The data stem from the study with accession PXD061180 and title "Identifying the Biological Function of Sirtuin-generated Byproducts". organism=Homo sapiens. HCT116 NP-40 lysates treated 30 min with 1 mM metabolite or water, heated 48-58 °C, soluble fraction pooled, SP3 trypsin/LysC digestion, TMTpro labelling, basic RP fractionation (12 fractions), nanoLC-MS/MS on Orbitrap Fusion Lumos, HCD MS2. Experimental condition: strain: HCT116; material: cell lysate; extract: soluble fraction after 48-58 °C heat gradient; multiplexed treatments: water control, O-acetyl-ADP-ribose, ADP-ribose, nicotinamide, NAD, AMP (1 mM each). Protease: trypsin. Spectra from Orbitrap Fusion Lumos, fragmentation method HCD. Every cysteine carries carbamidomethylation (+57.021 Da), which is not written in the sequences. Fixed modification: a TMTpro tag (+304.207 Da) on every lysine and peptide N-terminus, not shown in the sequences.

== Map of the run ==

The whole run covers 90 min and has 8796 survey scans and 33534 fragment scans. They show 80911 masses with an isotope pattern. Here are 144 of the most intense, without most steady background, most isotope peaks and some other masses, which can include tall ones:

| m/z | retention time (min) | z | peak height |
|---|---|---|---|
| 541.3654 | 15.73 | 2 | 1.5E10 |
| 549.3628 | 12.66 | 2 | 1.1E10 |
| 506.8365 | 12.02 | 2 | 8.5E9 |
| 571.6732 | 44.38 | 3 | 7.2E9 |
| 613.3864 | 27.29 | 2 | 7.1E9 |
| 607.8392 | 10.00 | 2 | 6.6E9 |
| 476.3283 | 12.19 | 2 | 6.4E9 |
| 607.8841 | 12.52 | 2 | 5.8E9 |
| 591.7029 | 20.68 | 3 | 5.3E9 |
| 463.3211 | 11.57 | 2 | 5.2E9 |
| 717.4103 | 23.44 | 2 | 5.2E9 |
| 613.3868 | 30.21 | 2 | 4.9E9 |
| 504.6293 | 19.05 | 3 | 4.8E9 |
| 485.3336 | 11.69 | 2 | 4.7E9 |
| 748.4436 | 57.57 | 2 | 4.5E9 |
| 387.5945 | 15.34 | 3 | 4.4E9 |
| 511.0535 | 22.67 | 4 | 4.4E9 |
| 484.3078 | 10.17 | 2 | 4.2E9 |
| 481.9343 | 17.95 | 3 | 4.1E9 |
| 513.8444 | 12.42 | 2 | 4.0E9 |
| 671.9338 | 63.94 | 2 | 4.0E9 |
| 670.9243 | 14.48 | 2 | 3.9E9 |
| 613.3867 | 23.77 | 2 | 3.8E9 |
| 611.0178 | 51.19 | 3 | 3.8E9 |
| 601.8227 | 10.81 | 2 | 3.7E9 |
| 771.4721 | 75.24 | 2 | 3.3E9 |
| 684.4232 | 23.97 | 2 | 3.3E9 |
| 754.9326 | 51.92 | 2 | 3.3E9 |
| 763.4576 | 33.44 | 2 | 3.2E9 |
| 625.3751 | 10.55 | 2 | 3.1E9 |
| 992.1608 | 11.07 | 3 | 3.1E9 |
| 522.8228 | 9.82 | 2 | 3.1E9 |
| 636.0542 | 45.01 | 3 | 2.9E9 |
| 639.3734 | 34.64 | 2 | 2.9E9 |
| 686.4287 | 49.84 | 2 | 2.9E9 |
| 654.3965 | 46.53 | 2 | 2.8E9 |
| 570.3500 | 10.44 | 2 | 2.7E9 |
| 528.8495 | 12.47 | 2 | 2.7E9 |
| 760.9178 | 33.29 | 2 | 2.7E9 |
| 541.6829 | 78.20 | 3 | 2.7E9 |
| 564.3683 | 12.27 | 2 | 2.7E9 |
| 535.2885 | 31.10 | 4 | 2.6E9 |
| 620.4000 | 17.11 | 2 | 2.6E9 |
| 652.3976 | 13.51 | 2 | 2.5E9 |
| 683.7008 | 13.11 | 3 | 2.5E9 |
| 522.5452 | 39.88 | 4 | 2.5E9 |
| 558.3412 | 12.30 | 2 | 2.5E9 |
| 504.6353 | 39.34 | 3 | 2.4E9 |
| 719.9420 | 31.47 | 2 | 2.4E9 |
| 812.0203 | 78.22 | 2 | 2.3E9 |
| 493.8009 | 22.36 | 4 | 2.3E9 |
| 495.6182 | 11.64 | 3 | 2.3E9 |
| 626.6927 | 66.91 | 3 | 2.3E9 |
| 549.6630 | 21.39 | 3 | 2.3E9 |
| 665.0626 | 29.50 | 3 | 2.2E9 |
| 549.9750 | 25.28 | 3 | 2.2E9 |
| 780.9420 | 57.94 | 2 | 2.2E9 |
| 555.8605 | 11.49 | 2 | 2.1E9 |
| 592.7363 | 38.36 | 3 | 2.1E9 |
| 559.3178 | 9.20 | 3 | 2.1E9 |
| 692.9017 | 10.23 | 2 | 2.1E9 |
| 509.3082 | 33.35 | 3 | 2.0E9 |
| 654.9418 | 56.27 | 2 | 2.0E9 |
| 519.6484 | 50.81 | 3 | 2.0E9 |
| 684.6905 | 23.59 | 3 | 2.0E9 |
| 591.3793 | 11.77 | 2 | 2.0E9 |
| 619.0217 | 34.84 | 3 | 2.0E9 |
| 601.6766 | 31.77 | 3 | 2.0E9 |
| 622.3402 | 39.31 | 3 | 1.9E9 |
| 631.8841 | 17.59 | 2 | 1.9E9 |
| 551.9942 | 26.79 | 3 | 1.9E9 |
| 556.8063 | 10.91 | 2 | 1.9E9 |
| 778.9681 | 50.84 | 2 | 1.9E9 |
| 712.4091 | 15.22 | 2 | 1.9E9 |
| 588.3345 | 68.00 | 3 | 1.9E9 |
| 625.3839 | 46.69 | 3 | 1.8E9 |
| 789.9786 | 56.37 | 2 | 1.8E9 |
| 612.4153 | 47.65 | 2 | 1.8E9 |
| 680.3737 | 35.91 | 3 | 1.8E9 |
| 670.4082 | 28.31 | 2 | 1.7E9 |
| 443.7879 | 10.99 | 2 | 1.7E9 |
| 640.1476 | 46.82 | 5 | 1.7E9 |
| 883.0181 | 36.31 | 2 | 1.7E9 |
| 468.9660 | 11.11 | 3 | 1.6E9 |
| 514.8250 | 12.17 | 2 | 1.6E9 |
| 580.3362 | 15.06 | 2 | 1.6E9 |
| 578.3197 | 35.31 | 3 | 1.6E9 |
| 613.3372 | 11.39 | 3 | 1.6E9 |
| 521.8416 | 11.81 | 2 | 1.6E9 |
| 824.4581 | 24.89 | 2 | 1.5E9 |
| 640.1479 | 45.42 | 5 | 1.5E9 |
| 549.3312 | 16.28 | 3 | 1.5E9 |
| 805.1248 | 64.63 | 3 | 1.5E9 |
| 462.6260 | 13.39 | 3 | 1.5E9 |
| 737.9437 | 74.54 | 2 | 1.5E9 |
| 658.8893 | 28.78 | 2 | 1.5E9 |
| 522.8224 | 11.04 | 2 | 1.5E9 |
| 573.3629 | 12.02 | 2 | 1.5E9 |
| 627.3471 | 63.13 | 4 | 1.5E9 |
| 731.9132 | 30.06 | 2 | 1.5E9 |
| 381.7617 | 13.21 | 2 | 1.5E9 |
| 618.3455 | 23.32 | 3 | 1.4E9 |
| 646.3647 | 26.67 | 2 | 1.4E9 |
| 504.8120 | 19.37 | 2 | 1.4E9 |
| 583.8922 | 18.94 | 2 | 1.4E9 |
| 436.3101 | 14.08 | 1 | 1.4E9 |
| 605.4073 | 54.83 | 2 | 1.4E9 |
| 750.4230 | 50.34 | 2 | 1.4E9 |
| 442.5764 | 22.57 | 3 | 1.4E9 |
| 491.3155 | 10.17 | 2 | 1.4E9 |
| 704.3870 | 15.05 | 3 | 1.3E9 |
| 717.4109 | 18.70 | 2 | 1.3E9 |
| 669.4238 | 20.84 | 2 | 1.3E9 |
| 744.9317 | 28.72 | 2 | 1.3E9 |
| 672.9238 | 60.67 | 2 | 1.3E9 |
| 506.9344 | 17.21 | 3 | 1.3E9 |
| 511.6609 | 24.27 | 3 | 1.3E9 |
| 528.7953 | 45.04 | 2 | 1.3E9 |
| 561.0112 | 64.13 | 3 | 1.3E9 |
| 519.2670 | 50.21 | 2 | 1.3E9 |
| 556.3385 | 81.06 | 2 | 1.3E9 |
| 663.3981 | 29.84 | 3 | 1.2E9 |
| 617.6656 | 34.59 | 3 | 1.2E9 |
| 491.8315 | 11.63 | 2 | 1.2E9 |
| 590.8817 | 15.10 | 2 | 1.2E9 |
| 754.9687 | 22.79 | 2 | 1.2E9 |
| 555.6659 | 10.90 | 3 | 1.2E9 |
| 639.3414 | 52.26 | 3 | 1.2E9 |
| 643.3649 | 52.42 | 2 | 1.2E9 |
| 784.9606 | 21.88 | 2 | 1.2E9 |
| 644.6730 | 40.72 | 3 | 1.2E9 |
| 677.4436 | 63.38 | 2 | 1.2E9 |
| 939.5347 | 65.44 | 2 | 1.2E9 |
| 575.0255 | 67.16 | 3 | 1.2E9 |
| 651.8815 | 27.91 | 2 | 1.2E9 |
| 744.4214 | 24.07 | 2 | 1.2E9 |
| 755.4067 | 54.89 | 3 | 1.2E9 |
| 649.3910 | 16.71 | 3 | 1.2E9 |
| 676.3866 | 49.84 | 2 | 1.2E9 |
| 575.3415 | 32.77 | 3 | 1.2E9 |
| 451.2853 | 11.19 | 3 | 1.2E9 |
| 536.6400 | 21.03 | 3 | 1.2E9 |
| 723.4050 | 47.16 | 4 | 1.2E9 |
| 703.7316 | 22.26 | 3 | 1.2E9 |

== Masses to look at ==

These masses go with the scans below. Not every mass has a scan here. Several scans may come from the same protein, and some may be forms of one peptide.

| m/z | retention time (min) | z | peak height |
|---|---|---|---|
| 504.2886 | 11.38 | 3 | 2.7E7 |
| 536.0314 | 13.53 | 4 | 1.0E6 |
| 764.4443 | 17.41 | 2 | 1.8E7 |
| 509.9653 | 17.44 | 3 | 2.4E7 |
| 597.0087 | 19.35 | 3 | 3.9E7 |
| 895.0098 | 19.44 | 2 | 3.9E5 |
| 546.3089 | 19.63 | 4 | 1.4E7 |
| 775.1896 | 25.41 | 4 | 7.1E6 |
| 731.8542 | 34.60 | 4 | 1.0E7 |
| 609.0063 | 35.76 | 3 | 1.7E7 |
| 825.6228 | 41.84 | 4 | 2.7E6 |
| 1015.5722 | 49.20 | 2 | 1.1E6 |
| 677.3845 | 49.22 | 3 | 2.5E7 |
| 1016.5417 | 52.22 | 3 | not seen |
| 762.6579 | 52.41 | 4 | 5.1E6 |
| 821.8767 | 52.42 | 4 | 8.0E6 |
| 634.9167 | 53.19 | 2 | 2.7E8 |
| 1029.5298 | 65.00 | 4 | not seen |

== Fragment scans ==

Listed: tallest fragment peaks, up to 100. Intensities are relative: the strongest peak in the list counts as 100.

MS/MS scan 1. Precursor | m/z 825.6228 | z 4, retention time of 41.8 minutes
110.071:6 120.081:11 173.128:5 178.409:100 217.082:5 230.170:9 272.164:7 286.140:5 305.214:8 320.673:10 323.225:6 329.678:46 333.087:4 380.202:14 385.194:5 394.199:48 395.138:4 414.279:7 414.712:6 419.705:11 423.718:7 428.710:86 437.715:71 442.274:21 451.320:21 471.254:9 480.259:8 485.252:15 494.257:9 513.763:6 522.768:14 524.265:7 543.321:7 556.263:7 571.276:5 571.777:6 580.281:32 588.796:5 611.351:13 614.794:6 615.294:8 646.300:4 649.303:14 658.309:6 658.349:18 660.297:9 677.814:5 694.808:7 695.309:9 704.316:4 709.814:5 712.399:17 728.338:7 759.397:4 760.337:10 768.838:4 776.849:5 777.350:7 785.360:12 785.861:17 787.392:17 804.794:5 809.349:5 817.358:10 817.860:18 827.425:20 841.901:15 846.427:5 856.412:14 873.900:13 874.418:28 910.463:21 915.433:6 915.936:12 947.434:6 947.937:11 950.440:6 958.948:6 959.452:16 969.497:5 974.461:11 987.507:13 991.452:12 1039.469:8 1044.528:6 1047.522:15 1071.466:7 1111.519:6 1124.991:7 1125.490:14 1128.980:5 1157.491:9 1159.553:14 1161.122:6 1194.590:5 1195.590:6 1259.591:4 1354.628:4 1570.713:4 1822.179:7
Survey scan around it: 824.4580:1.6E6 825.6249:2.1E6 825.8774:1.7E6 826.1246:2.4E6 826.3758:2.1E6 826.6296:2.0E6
Top hit: HTDESLGDCSFLNTCFHM(ox)DTCK
Confidence: high, 99%
From: N(6)-adenosine-methyltransferase catalytic subunit METTL3 (METTL3, Q86U44)
Matched peaks: imm(H) 110.07, imm(F) 120.08, int(TD) 217.08, b2++ 272.16, int(LGD) 286.14, intact tag 305.21, b3-H2O++ 320.67, b3++ 329.68, int(GDC) 333.09, b4-H2O++ 385.19, b4++ 394.20, int(CSF) 395.14, a1 414.28, b5-H2O++ 428.71, b5++ 437.72, b1 442.27, y1 451.32, b6-H2O++ 485.25, b6++ 494.26, b7-H2O++ 513.76, b7++ 522.77, y6-CH4SO++ 524.27, b2 543.32, y6++ 556.26, b8-H2O++ 571.28, b8-H2O++ isotope 571.78, b8++ 580.28, y2 611.35, b3 658.35, b9++ 660.30, y8-CH4SO++ 677.81, b10-H2O++ 694.81, b10-H2O++ isotope 695.31, y8++ 709.81, y3 712.40, y9-CH4SO++ 728.34, a4 759.40, y9++ 760.34, b11++ 777.35, y10-CH4SO++ 785.36, y10-CH4SO++ isotope 785.86, b4 787.39, y10++ 817.36, y10++ isotope 817.86, y4 827.43, y11-CH4SO++ 841.90, a5 846.43, b5-H2O 856.41, y11++ 873.90, b5 874.42, y5-CH4SO 910.46, y12-CH4SO++ 915.43, y12-CH4SO++ isotope 915.94, y12++ 947.43, y12++ isotope 947.94, b6-H2O 969.50, y5 974.46, b6 987.51, b7 1044.53, y6-CH4SO 1047.52, y6 1111.52, b8 1159.55, y7-CH4SO 1194.59, y7-CH4SO isotope 1195.59, y8-CH4SO 1354.63

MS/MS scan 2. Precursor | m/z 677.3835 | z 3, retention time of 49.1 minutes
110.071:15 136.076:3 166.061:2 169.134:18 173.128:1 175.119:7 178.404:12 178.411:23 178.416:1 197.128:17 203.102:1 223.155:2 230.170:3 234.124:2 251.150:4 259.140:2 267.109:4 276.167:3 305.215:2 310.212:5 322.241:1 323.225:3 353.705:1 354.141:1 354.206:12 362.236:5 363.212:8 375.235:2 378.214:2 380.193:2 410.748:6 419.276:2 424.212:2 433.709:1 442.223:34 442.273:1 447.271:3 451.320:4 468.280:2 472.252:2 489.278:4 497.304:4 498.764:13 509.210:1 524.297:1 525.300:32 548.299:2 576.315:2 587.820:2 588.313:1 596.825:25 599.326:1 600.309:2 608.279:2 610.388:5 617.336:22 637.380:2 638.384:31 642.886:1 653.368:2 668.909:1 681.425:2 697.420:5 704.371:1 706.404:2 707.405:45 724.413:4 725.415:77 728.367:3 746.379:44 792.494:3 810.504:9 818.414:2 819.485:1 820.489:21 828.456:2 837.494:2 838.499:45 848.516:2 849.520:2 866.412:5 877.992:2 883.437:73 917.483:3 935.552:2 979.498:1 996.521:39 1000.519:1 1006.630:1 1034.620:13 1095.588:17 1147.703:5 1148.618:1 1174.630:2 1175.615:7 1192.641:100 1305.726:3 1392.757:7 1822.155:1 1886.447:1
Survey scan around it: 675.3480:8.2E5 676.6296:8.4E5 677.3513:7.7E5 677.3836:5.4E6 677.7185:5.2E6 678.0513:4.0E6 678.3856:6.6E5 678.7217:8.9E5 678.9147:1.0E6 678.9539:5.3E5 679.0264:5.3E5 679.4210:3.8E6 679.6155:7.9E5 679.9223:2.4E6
Top hit: GYISIPVIHEQNVTR
Confidence: high, 99%
From: BAG family molecular chaperone regulator 3 (BAG3, O95817)
Matched peaks: imm(H) 110.07, imm(Y) 136.08, int(PV-CO) 169.13, y1 175.12, int(PV) 197.13, int(IH-CO) 223.16, int(IH) 251.15, y2-NH3 259.14, int(HE) 267.11, y2 276.17, intact tag 305.22, int(IPV) 310.21, b1 362.24, y3 375.24, int(IHE) 380.19, y7-NH3++ 433.71, y7++ 442.22, int(PVIH) 447.27, y4-NH3 472.25, y4 489.28, a2 497.30, y8++ 498.76, int(HEQN) 509.21, b2 525.30, y9++ 548.30, int(PVIHE) 576.32, y10-H2O++ 587.82, y10-NH3++ 588.31, y10++ 596.83, y5-H2O 599.33, y5-NH3 600.31, a3 610.39, y5 617.34, b3 638.38, b9++ 642.89, y11++ 653.37, a4 697.42, int(PVIHEQ) 704.37, b10++ 707.41, b4 725.42, y6-H2O 728.37, y6 746.38, a5 810.50, b5-H2O 820.49, b12++ 828.46, b5 838.50, y7-NH3 866.41, b13++ 877.99, y7 883.44, b6 935.55, y8-NH3 979.50, y8 996.52, a7 1006.63, b7 1034.62, y9 1095.59, b8 1147.70, y10-H2O 1174.63, y10-NH3 1175.62, y10 1192.64, y11 1305.73, y12 1392.76

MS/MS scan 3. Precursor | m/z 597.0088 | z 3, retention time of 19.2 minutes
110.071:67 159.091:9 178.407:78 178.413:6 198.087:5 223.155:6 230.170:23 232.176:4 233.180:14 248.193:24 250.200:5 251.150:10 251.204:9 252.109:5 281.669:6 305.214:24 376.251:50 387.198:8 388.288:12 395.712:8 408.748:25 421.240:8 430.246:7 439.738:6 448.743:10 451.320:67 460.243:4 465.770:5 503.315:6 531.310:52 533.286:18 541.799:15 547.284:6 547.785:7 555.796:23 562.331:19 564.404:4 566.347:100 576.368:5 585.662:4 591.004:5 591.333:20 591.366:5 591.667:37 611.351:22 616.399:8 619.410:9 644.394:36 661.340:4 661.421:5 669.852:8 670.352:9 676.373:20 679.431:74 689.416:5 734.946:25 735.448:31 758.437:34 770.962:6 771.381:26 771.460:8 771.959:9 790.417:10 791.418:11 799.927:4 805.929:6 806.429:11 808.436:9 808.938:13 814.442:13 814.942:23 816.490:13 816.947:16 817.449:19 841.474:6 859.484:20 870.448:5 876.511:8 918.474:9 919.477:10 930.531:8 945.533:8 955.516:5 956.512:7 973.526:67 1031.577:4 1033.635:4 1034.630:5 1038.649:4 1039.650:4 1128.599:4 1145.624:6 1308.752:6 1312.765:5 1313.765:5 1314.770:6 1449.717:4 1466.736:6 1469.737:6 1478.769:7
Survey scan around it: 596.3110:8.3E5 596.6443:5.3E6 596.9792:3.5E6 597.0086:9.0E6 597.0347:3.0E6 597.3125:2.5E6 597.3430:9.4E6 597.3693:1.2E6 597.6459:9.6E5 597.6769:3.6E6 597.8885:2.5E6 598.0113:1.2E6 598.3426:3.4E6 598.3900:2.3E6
Top hit: PEINTNHLDK
Confidence: high, 99%
From: Isopentenyl-diphosphate Delta-isomerase 1 (IDI1, Q13907)
Matched peaks: imm(H) 110.07, int(HL-CO) 223.16, int(HL) 251.15, int(NH) 252.11, intact tag 305.21, y4++ 408.75, y1 451.32, y5++ 465.77, a2 503.32, b2 531.31, b7-NH3++ 547.28, b7-NH3++ isotope 547.79, b7++ 555.80, y2 566.35, parent-H2O+++ 591.00, parent-NH3+++ 591.33, parent-NH3+++ isotope 591.67, a3 616.40, b3 644.39, b9-NH3++ 661.34, y3-H2O 661.42, b9++ 669.85, b9++ isotope 670.35, y3 679.43, b4 758.44, y4 816.49, b5-H2O 841.47, b5 859.48, y5 930.53, a6 945.53, b6-H2O 955.52, b6 973.53, y6 1031.58, y7-NH3 1128.60, y7 1145.62

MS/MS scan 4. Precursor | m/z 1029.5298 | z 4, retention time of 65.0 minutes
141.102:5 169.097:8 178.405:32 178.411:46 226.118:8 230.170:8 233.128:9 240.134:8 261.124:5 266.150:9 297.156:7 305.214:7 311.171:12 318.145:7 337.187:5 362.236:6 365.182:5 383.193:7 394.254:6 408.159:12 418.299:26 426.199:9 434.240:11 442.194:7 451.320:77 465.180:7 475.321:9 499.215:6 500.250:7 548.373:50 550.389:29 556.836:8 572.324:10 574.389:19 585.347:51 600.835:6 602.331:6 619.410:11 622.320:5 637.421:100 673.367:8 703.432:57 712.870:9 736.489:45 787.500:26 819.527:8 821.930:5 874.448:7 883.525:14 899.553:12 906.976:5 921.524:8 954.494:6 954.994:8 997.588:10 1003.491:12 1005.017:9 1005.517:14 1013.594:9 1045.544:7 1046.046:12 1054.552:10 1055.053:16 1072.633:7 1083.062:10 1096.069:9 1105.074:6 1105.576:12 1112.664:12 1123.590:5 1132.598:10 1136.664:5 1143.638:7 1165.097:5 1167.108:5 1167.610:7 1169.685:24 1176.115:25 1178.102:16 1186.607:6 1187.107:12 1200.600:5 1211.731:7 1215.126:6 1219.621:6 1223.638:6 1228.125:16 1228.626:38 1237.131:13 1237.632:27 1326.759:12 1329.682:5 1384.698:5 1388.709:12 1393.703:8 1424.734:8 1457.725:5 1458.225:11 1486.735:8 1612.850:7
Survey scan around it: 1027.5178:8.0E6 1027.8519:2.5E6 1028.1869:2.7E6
Top hit: no confident match
Some peaks fit a peptide that may have been co-isolated: GLVEPVNVVDNGDGTHTVTYTPSQEGPYM(ox)VSVK/4 at m/z 1029.28, with y1 451.32, b2 475.32, y2 550.39, b3 574.39, y3 637.42, b4 703.43, y4 736.49, y5 883.53, b6 899.55, b7 1013.59, b8 1112.66, y7 1143.64, b9 1211.73, b10 1326.76, b13 1612.85

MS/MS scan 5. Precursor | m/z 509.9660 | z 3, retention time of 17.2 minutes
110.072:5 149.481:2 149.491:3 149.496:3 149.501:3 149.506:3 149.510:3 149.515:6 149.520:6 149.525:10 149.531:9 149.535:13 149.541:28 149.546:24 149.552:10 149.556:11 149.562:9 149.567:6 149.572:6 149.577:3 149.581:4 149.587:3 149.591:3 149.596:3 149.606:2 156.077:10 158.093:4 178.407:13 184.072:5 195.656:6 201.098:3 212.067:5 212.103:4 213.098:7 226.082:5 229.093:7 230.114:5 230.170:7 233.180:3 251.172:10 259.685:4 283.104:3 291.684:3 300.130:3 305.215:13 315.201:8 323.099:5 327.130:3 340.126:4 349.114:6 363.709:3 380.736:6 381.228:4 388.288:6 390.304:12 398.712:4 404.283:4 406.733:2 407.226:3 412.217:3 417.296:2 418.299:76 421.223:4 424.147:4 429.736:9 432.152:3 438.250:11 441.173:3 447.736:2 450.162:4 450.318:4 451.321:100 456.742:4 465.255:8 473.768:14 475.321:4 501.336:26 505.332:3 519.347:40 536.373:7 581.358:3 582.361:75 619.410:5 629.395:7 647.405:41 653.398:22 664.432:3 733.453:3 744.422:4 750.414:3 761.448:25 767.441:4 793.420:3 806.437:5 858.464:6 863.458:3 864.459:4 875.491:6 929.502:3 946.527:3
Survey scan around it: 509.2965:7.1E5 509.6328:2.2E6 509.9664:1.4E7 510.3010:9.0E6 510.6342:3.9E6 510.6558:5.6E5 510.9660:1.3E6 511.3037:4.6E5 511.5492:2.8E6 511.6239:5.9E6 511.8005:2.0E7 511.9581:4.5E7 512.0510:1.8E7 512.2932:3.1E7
Top hit: ITQNNAMK
Confidence: high, 99%
From: U1 small nuclear ribonucleoprotein A (SNRPA, P09012)
Matched peaks: int(NN-CO) 201.10, int(TQ-H2O) 212.10, int(NN) 229.09, int(TQ) 230.11, y2++ 291.68, int(NNA) 300.13, intact tag 305.22, a1 390.30, b1 418.30, y1 451.32, b2-H2O 501.34, b2 519.35, y2 582.36, a3 619.41, b3-H2O 629.40, b3 647.41, y3 653.40, a4 733.45, b4-NH3 744.42, y4-NH3 750.41, b4 761.45, y4 767.44, b5-NH3 858.46, y5-NH3 864.46, b5 875.49, b6-NH3 929.50, b6 946.53

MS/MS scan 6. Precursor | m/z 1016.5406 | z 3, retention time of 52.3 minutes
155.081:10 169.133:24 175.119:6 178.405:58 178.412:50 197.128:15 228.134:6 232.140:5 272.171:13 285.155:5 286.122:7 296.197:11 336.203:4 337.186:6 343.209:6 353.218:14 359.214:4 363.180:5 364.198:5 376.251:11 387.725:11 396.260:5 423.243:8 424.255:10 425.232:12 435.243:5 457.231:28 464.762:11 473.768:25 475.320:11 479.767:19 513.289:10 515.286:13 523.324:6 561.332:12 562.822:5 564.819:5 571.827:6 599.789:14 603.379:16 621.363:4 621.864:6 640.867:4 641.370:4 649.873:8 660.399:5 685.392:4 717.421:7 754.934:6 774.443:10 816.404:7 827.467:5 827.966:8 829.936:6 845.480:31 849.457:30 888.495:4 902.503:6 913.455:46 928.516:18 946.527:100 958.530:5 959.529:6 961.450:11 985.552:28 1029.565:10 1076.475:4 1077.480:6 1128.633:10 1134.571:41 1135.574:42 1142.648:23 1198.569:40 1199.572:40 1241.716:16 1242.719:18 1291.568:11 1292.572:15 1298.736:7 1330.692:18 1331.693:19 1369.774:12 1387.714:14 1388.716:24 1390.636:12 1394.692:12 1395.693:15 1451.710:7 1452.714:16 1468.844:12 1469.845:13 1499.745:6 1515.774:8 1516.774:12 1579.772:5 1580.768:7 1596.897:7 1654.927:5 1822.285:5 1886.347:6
Top hit: AVQGGGATPVVGAVQGPVPGMPPM(ox)TQAPR
Confidence: high, 99%
From: U1 small nuclear ribonucleoprotein A (SNRPA, P09012)
Matched peaks: y1 175.12, int(VGA) 228.13, y2 272.17, int(VQG) 285.16, int(PGM) 286.12, int(PVV) 296.20, y3 343.21, int(PVVG) 353.22, b1 376.25, int(PVVGA) 424.26, y8-CH4SO++ 425.23, y8++ 457.23, b2 475.32, int(PVVGAV) 523.32, y11++ 599.79, b3 603.38, b4 660.40, b5 717.42, b6 774.44, y7 816.40, b7-H2O 827.47, b7 845.48, y8-CH4SO 849.46, y8 913.46, b8-H2O 928.52, b8 946.53, y11-CH4SO 1134.57, y11-CH4SO isotope 1135.57, b10 1142.65, y11 1198.57, y11 isotope 1199.57, b11 1241.72, b11 isotope 1242.72, b12 1298.74, y13-CH4SO 1330.69, y13-CH4SO isotope 1331.69, b13 1369.77, y14-CH4SO 1387.71, y13 1394.69, y13 isotope 1395.69, y14 1451.71, b14 1468.84, b14 isotope 1469.85, y15-CH4SO 1515.77, y15-CH4SO isotope 1516.77, y15 1579.77, y15 isotope 1580.77, b15 1596.90

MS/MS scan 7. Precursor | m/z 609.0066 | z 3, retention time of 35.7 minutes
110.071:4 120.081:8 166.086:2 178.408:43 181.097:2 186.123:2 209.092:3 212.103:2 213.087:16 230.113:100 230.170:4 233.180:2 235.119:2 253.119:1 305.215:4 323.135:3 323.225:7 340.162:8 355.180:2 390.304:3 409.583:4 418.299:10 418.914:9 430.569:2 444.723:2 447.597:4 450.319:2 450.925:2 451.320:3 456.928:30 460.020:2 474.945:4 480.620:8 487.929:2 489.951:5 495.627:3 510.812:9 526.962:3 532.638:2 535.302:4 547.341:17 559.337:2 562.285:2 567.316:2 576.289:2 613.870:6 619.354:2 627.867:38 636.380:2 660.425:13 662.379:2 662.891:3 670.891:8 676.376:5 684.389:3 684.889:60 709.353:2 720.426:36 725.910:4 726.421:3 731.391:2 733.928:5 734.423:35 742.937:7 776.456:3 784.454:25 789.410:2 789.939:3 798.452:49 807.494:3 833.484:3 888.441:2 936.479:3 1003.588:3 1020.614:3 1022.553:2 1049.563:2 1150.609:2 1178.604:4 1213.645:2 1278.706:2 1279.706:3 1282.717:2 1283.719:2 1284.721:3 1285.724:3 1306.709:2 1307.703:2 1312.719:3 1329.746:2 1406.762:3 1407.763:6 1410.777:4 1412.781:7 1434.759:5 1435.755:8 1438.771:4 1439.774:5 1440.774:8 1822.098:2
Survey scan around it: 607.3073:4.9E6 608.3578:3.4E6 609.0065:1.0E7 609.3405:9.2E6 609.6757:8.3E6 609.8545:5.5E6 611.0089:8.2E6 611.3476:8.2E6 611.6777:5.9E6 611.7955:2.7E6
Top hit: IELFGRPHNVQPN
Confidence: high, 99%
From: N(6)-adenosine-methyltransferase catalytic subunit METTL3 (METTL3, Q86U44)
Matched peaks: imm(H) 110.07, imm(F) 120.08, y2-H2O 212.10, y2-NH3 213.09, y2 230.11, int(PH) 235.12, intact tag 305.22, y3-H2O 340.16, a1 390.30, b1 418.30, b6++ 510.81, b2 547.34, b7++ 559.34, int(PHNVQ) 576.29, b8-NH3++ 619.35, b8++ 627.87, b3 660.43, b9-NH3++ 676.38, b9++ 684.89, b10-NH3++ 725.91, b10++ 734.42, b11-NH3++ 789.94, b11++ 798.45, b4 807.49, b6-NH3 1003.59, b6 1020.61

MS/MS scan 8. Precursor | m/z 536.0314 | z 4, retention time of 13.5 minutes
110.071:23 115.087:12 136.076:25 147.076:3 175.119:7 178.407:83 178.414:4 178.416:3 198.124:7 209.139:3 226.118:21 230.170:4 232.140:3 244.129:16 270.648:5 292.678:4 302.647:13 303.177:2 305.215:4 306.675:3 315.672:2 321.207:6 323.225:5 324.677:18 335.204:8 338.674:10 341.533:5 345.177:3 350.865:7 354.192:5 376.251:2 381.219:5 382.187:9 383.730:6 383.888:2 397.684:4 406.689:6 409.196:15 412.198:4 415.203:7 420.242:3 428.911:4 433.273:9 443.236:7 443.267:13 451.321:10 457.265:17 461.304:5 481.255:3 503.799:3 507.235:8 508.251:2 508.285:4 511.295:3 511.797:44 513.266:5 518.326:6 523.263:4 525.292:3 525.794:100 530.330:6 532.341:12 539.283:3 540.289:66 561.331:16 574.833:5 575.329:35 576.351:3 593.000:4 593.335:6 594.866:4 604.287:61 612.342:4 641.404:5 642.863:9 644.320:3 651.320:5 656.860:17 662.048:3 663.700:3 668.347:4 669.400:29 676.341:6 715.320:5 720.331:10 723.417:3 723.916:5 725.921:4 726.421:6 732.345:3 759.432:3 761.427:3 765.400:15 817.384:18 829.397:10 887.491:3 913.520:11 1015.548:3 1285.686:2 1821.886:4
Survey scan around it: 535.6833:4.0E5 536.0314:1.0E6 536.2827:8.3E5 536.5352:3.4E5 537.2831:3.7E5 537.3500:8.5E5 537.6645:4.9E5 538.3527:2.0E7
Top hit: QVHPFHVYPQPGM(ox)QR
Confidence: high, 99%
From: BAG family molecular chaperone regulator 3 (BAG3, O95817)
Matched peaks: imm(H) 110.07, imm(Y) 136.08, y1 175.12, int(PQ-CO) 198.12, int(PQ) 226.12, y5-CH4SO++ 270.65, y5++ 302.65, y2 303.18, intact tag 305.22, b3++ 335.20, b6+++ 350.87, int(HPF) 382.19, b4++ 383.73, b7+++ 383.89, y7-NH3++ 406.69, y7++ 415.20, b1 433.27, y4-CH4SO 443.24, b5++ 457.27, int(VHPF) 481.26, y4 507.24, b6++ 525.79, b2 532.34, y5-CH4SO 540.29, b7++ 575.33, y5 604.29, a3 641.40, int(PFHVY) 644.32, b8++ 656.86, y6-CH4SO 668.35, b3 669.40, y6-NH3 715.32, y6 732.35, y7-CH4SO 765.40, y7 829.40, b5 913.52

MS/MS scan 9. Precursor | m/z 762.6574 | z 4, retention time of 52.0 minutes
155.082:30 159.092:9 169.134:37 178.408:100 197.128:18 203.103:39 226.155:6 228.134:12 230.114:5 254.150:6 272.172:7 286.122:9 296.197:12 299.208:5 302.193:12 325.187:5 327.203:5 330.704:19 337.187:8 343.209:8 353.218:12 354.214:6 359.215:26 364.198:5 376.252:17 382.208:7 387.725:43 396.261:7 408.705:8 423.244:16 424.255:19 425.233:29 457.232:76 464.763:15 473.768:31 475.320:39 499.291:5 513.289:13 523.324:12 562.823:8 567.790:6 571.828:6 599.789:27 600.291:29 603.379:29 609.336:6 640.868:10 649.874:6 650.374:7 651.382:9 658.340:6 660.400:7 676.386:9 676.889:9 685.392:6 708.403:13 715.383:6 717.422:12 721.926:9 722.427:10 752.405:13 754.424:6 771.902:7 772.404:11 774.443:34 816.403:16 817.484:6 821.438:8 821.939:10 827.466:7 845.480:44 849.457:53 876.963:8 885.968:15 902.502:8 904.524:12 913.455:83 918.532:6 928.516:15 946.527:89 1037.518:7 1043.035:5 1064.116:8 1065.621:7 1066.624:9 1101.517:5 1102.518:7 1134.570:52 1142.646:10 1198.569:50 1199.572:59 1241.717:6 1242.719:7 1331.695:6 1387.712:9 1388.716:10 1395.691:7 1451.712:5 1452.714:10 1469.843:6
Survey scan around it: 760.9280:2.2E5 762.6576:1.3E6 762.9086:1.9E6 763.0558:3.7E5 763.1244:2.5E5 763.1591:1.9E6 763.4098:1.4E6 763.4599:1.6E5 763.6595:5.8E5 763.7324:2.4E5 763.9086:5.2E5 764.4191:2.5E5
Same neutral mass as scan 6, in a different charge state and at about the same time. The peaks in common include scan 6's y2, y3, y7, y8, y8++, y11, y11++ and y14.
Top hit: AVQGGGATPVVGAVQGPVPGMPPM(ox)TQAPR
Confidence: high, 99%
From: U1 small nuclear ribonucleoprotein A (SNRPA, P09012)
Matched peaks: int(VGA) 228.13, int(GAT) 230.11, int(GPV) 254.15, y2 272.17, int(PGM) 286.12, int(PVV) 296.20, int(VVGA) 327.20, y3 343.21, int(PVVG) 353.22, b1 376.25, int(VQGP) 382.21, y7++ 408.71, int(PVVGA) 424.26, y8-CH4SO++ 425.23, y8++ 457.23, b2 475.32, int(PVVGAV) 523.32, y11-CH4SO++ 567.79, y11++ 599.79, y11++ isotope 600.29, b3 603.38, b4 660.40, b5 717.42, y7-CH4SO 752.41, b6 774.44, y7 816.40, a7 817.48, b7-H2O 827.47, b7 845.48, y8-CH4SO 849.46, y8 913.46, a8 918.53, b8-H2O 928.52, b8 946.53, y10-CH4SO 1037.52, y21-NH3++ 1043.04, y10 1101.52, y11-CH4SO 1134.57, b10 1142.65, y11 1198.57, y11 isotope 1199.57, b11 1241.72, b11 isotope 1242.72, y14-CH4SO 1387.71, y14-CH4SO isotope 1388.72, y14 1451.71

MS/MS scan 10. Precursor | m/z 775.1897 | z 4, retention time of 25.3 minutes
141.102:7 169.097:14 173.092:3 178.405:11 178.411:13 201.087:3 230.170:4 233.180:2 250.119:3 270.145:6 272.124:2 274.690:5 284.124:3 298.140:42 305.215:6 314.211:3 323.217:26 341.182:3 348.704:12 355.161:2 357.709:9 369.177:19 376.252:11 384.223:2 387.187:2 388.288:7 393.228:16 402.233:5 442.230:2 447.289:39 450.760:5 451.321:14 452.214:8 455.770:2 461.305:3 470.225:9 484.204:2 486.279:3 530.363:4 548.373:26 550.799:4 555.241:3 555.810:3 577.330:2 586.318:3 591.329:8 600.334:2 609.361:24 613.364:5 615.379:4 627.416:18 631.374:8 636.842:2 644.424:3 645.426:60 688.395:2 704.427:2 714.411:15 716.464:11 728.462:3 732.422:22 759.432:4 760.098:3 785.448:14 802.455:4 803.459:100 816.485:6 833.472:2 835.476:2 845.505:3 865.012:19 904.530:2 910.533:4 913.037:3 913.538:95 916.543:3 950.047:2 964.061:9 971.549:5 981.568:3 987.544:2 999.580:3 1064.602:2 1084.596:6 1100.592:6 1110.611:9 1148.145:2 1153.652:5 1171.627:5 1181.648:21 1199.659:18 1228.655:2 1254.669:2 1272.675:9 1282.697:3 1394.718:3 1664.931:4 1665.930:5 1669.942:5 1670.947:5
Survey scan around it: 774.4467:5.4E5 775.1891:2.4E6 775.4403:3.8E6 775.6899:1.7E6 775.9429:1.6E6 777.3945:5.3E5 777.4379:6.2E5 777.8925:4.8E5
Top hit: AAPSTAPAEATPPKPGEAEAPPK
Confidence: high, 99%
From: BAG family molecular chaperone regulator 3 (BAG3, O95817)
Matched peaks: int(AP-CO) 141.10, int(AP) 169.10, int(TA) 173.09, int(AE) 201.09, int(TAP) 270.15, int(AEA) 272.12, y2++ 274.69, int(PGE) 284.12, int(PAE) 298.14, intact tag 305.22, y3++ 323.22, int(TAPA) 341.18, int(PGEA) 355.16, int(APAE) 369.18, b1 376.25, b2 447.29, y1 451.32, int(PAEAT) 470.23, int(PGEAE) 484.20, y2-H2O 530.36, y2 548.37, int(PGEAEA) 555.24, y9-H2O++ 591.33, y9++ 600.33, y12+++ 609.36, b4-H2O 613.36, y3-H2O 627.42, b4 631.37, y3 645.43, a5 704.43, b5-H2O 714.41, y4 716.46, int(TPPK) 728.46, b5 732.42, b6-H2O 785.45, b6 803.46, y10++ 816.49, y5 845.51, y11++ 865.01, y12-H2O++ 904.53, int(PPKPGE) 910.53, y12++ 913.54, y6 916.54, b14++ 950.05, y13++ 964.06, b8 971.55, y14++ 999.58, y8-H2O 1084.60, b9 1100.59, y17++ 1148.15, b10 1171.63, y9-H2O 1181.65, y9 1199.66, b11-H2O 1254.67, b11 1272.68

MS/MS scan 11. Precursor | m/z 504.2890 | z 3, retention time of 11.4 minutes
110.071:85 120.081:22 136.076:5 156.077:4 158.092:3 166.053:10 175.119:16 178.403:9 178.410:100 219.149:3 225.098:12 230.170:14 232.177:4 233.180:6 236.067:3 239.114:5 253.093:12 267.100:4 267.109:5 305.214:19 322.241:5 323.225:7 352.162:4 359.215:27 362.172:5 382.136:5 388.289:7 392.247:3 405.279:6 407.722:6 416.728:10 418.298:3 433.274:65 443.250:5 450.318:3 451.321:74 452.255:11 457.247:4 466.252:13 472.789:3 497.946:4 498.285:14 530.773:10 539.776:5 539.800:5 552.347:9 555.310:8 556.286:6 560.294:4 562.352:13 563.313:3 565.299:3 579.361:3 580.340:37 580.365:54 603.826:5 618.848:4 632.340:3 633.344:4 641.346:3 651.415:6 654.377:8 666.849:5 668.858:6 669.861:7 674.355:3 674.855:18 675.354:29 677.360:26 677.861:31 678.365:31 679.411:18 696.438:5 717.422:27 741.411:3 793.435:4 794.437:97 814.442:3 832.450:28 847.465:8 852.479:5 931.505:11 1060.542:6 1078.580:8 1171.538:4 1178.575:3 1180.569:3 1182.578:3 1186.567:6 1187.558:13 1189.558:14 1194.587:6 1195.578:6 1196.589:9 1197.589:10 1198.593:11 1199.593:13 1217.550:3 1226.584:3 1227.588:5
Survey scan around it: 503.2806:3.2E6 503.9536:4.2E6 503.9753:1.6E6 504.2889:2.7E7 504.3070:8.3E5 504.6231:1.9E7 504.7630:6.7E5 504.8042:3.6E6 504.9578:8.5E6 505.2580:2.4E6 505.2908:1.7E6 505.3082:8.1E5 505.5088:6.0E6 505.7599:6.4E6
Top hit: QFVDHEK
Confidence: high, 98%
From: Isopentenyl-diphosphate Delta-isomerase 1 (IDI1, Q13907)
Matched peaks: imm(H) 110.07, imm(F) 120.08, int(DH-CO) 225.10, int(HE-CO) 239.11, int(DH) 253.09, int(HE) 267.11, intact tag 305.21, int(VDH) 352.16, y3++ 359.22, int(FVD) 362.17, int(DHE) 382.14, a1 405.28, y4-H2O++ 407.72, y4++ 416.73, b1 433.27, y1 451.32, b5-H2O++ 457.25, b5++ 466.25, parent-H2O+++ 498.29, b6++ 530.77, y6++ 539.80, a2 552.35, y2-H2O 562.35, b2-NH3 563.31, b2 580.34, y2 580.37, a3 651.42, b3 679.41, y3 717.42, b4 794.44, y4-H2O 814.44, y4 832.45, b5 931.51, b6 1060.54, y6 1078.58

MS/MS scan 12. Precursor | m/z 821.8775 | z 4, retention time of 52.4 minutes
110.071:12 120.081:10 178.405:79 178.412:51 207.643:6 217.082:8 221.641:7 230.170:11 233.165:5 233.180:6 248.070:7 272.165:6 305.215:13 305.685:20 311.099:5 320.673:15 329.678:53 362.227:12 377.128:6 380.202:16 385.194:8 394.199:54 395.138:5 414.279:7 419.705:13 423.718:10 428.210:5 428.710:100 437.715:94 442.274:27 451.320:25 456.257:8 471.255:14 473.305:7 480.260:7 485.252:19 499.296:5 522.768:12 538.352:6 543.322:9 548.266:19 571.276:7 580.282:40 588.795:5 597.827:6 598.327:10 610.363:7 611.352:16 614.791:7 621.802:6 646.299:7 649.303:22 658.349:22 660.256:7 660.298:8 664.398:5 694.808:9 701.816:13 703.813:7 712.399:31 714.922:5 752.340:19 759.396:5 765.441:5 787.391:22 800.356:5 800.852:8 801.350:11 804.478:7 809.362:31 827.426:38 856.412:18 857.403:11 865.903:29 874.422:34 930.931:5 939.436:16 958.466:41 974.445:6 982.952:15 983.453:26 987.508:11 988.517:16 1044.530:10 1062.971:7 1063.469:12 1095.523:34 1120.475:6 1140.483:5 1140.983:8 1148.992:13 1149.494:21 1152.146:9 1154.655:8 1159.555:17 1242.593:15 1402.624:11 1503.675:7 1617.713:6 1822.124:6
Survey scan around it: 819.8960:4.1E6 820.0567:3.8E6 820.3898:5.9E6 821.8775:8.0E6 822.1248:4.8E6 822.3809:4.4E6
Top hit: HTDESLGDCSFLNTCFHMDTCK as its M+1 isotope
Confidence: high, 99%
From: N(6)-adenosine-methyltransferase catalytic subunit METTL3 (METTL3, Q86U44)
Matched peaks: imm(H) 110.07, imm(F) 120.08, int(TD) 217.08, b1++ 221.64, int(CS) 248.07, b2++ 272.17, intact tag 305.22, b3-H2O++ 320.67, b3++ 329.68, int(CSF-H2O) 377.13, b4-H2O++ 385.19, b4++ 394.20, int(CSF) 395.14, a1 414.28, b5-H2O++ 428.71, b5++ 437.72, b1 442.27, y1 451.32, b6-H2O++ 485.25, b7++ 522.77, b2 543.32, y6++ 548.27, b8-H2O++ 571.28, b8++ 580.28, y2 611.35, y7++ 621.80, b3 658.35, b9++ 660.30, b10-H2O++ 694.81, y8++ 701.82, b10++ 703.81, y3 712.40, y9++ 752.34, a4 759.40, b4 787.39, y10-H2O++ 800.36, y10-NH3++ 800.85, y10-NH3++ isotope 801.35, y10++ 809.36, y4 827.43, b5-H2O 856.41, y11++ 865.90, b5 874.42, y12-NH3++ 930.93, y12++ 939.44, y5 958.47, y13-NH3++ 974.45, y13++ 982.95, y13++ isotope 983.45, b6 987.51, b6 isotope 988.52, b7 1044.53, y14++ 1062.97, y14++ isotope 1063.47, y6 1095.52, y15++ 1120.48, y16-NH3++ 1140.48, y16-NH3++ isotope 1140.98, y16++ 1148.99, y16++ isotope 1149.49, b8 1159.56, y7 1242.59, y8 1402.62, y9 1503.68, y10 1617.71

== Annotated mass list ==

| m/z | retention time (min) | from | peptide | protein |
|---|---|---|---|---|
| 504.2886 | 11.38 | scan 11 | QFVDHEK | IDI1 |
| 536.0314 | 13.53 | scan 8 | QVHPFHVYPQPGM(ox)QR | BAG3 |
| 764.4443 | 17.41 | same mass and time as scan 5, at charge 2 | ITQNNAMK | SNRPA |
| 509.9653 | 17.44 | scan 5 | ITQNNAMK | SNRPA |
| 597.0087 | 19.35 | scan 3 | PEINTNHLDK | IDI1 |
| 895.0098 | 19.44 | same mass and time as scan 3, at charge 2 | PEINTNHLDK | IDI1 |
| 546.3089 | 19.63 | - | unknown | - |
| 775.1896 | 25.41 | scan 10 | AAPSTAPAEATPPKPGEAEAPPK | BAG3 |
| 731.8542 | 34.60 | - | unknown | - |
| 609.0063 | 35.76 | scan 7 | IELFGRPHNVQPN | METTL3 |
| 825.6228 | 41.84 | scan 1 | HTDESLGDCSFLNTCFHM(ox)DTCK | METTL3 |
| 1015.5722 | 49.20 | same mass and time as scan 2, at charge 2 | GYISIPVIHEQNVTR | BAG3 |
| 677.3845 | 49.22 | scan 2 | GYISIPVIHEQNVTR | BAG3 |
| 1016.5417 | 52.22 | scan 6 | AVQGGGATPVVGAVQGPVPGMPPM(ox)TQAPR | SNRPA |
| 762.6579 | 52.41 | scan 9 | AVQGGGATPVVGAVQGPVPGMPPM(ox)TQAPR | SNRPA |
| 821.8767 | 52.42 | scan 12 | HTDESLGDCSFLNTCFHMDTCK as its M+1 isotope | METTL3 |
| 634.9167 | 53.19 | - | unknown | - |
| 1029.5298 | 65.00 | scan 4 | unknown | - |

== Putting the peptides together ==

- Scans 1, 7 and 12: 2 peptides of N(6)-adenosine-methyltransferase catalytic subunit METTL3 (METTL3, Q86U44). These scans cover residues 306-327 and 531-543 of its 580 residues.
- Scans 2, 8 and 10: 3 peptides of BAG family molecular chaperone regulator 3 (BAG3, O95817). These scans cover residues 107-121, 204-218 and 396-418 of its 575 residues.
- Scans 3 and 11: 2 peptides of Isopentenyl-diphosphate Delta-isomerase 1 (IDI1, Q13907). These scans cover residues 2-11 and 217-223 of its 227 residues.
- Scans 5, 6 and 9: 2 peptides of U1 small nuclear ribonucleoprotein A (SNRPA, P09012). These scans cover residues 124-152 and 269-276 of its 282 residues.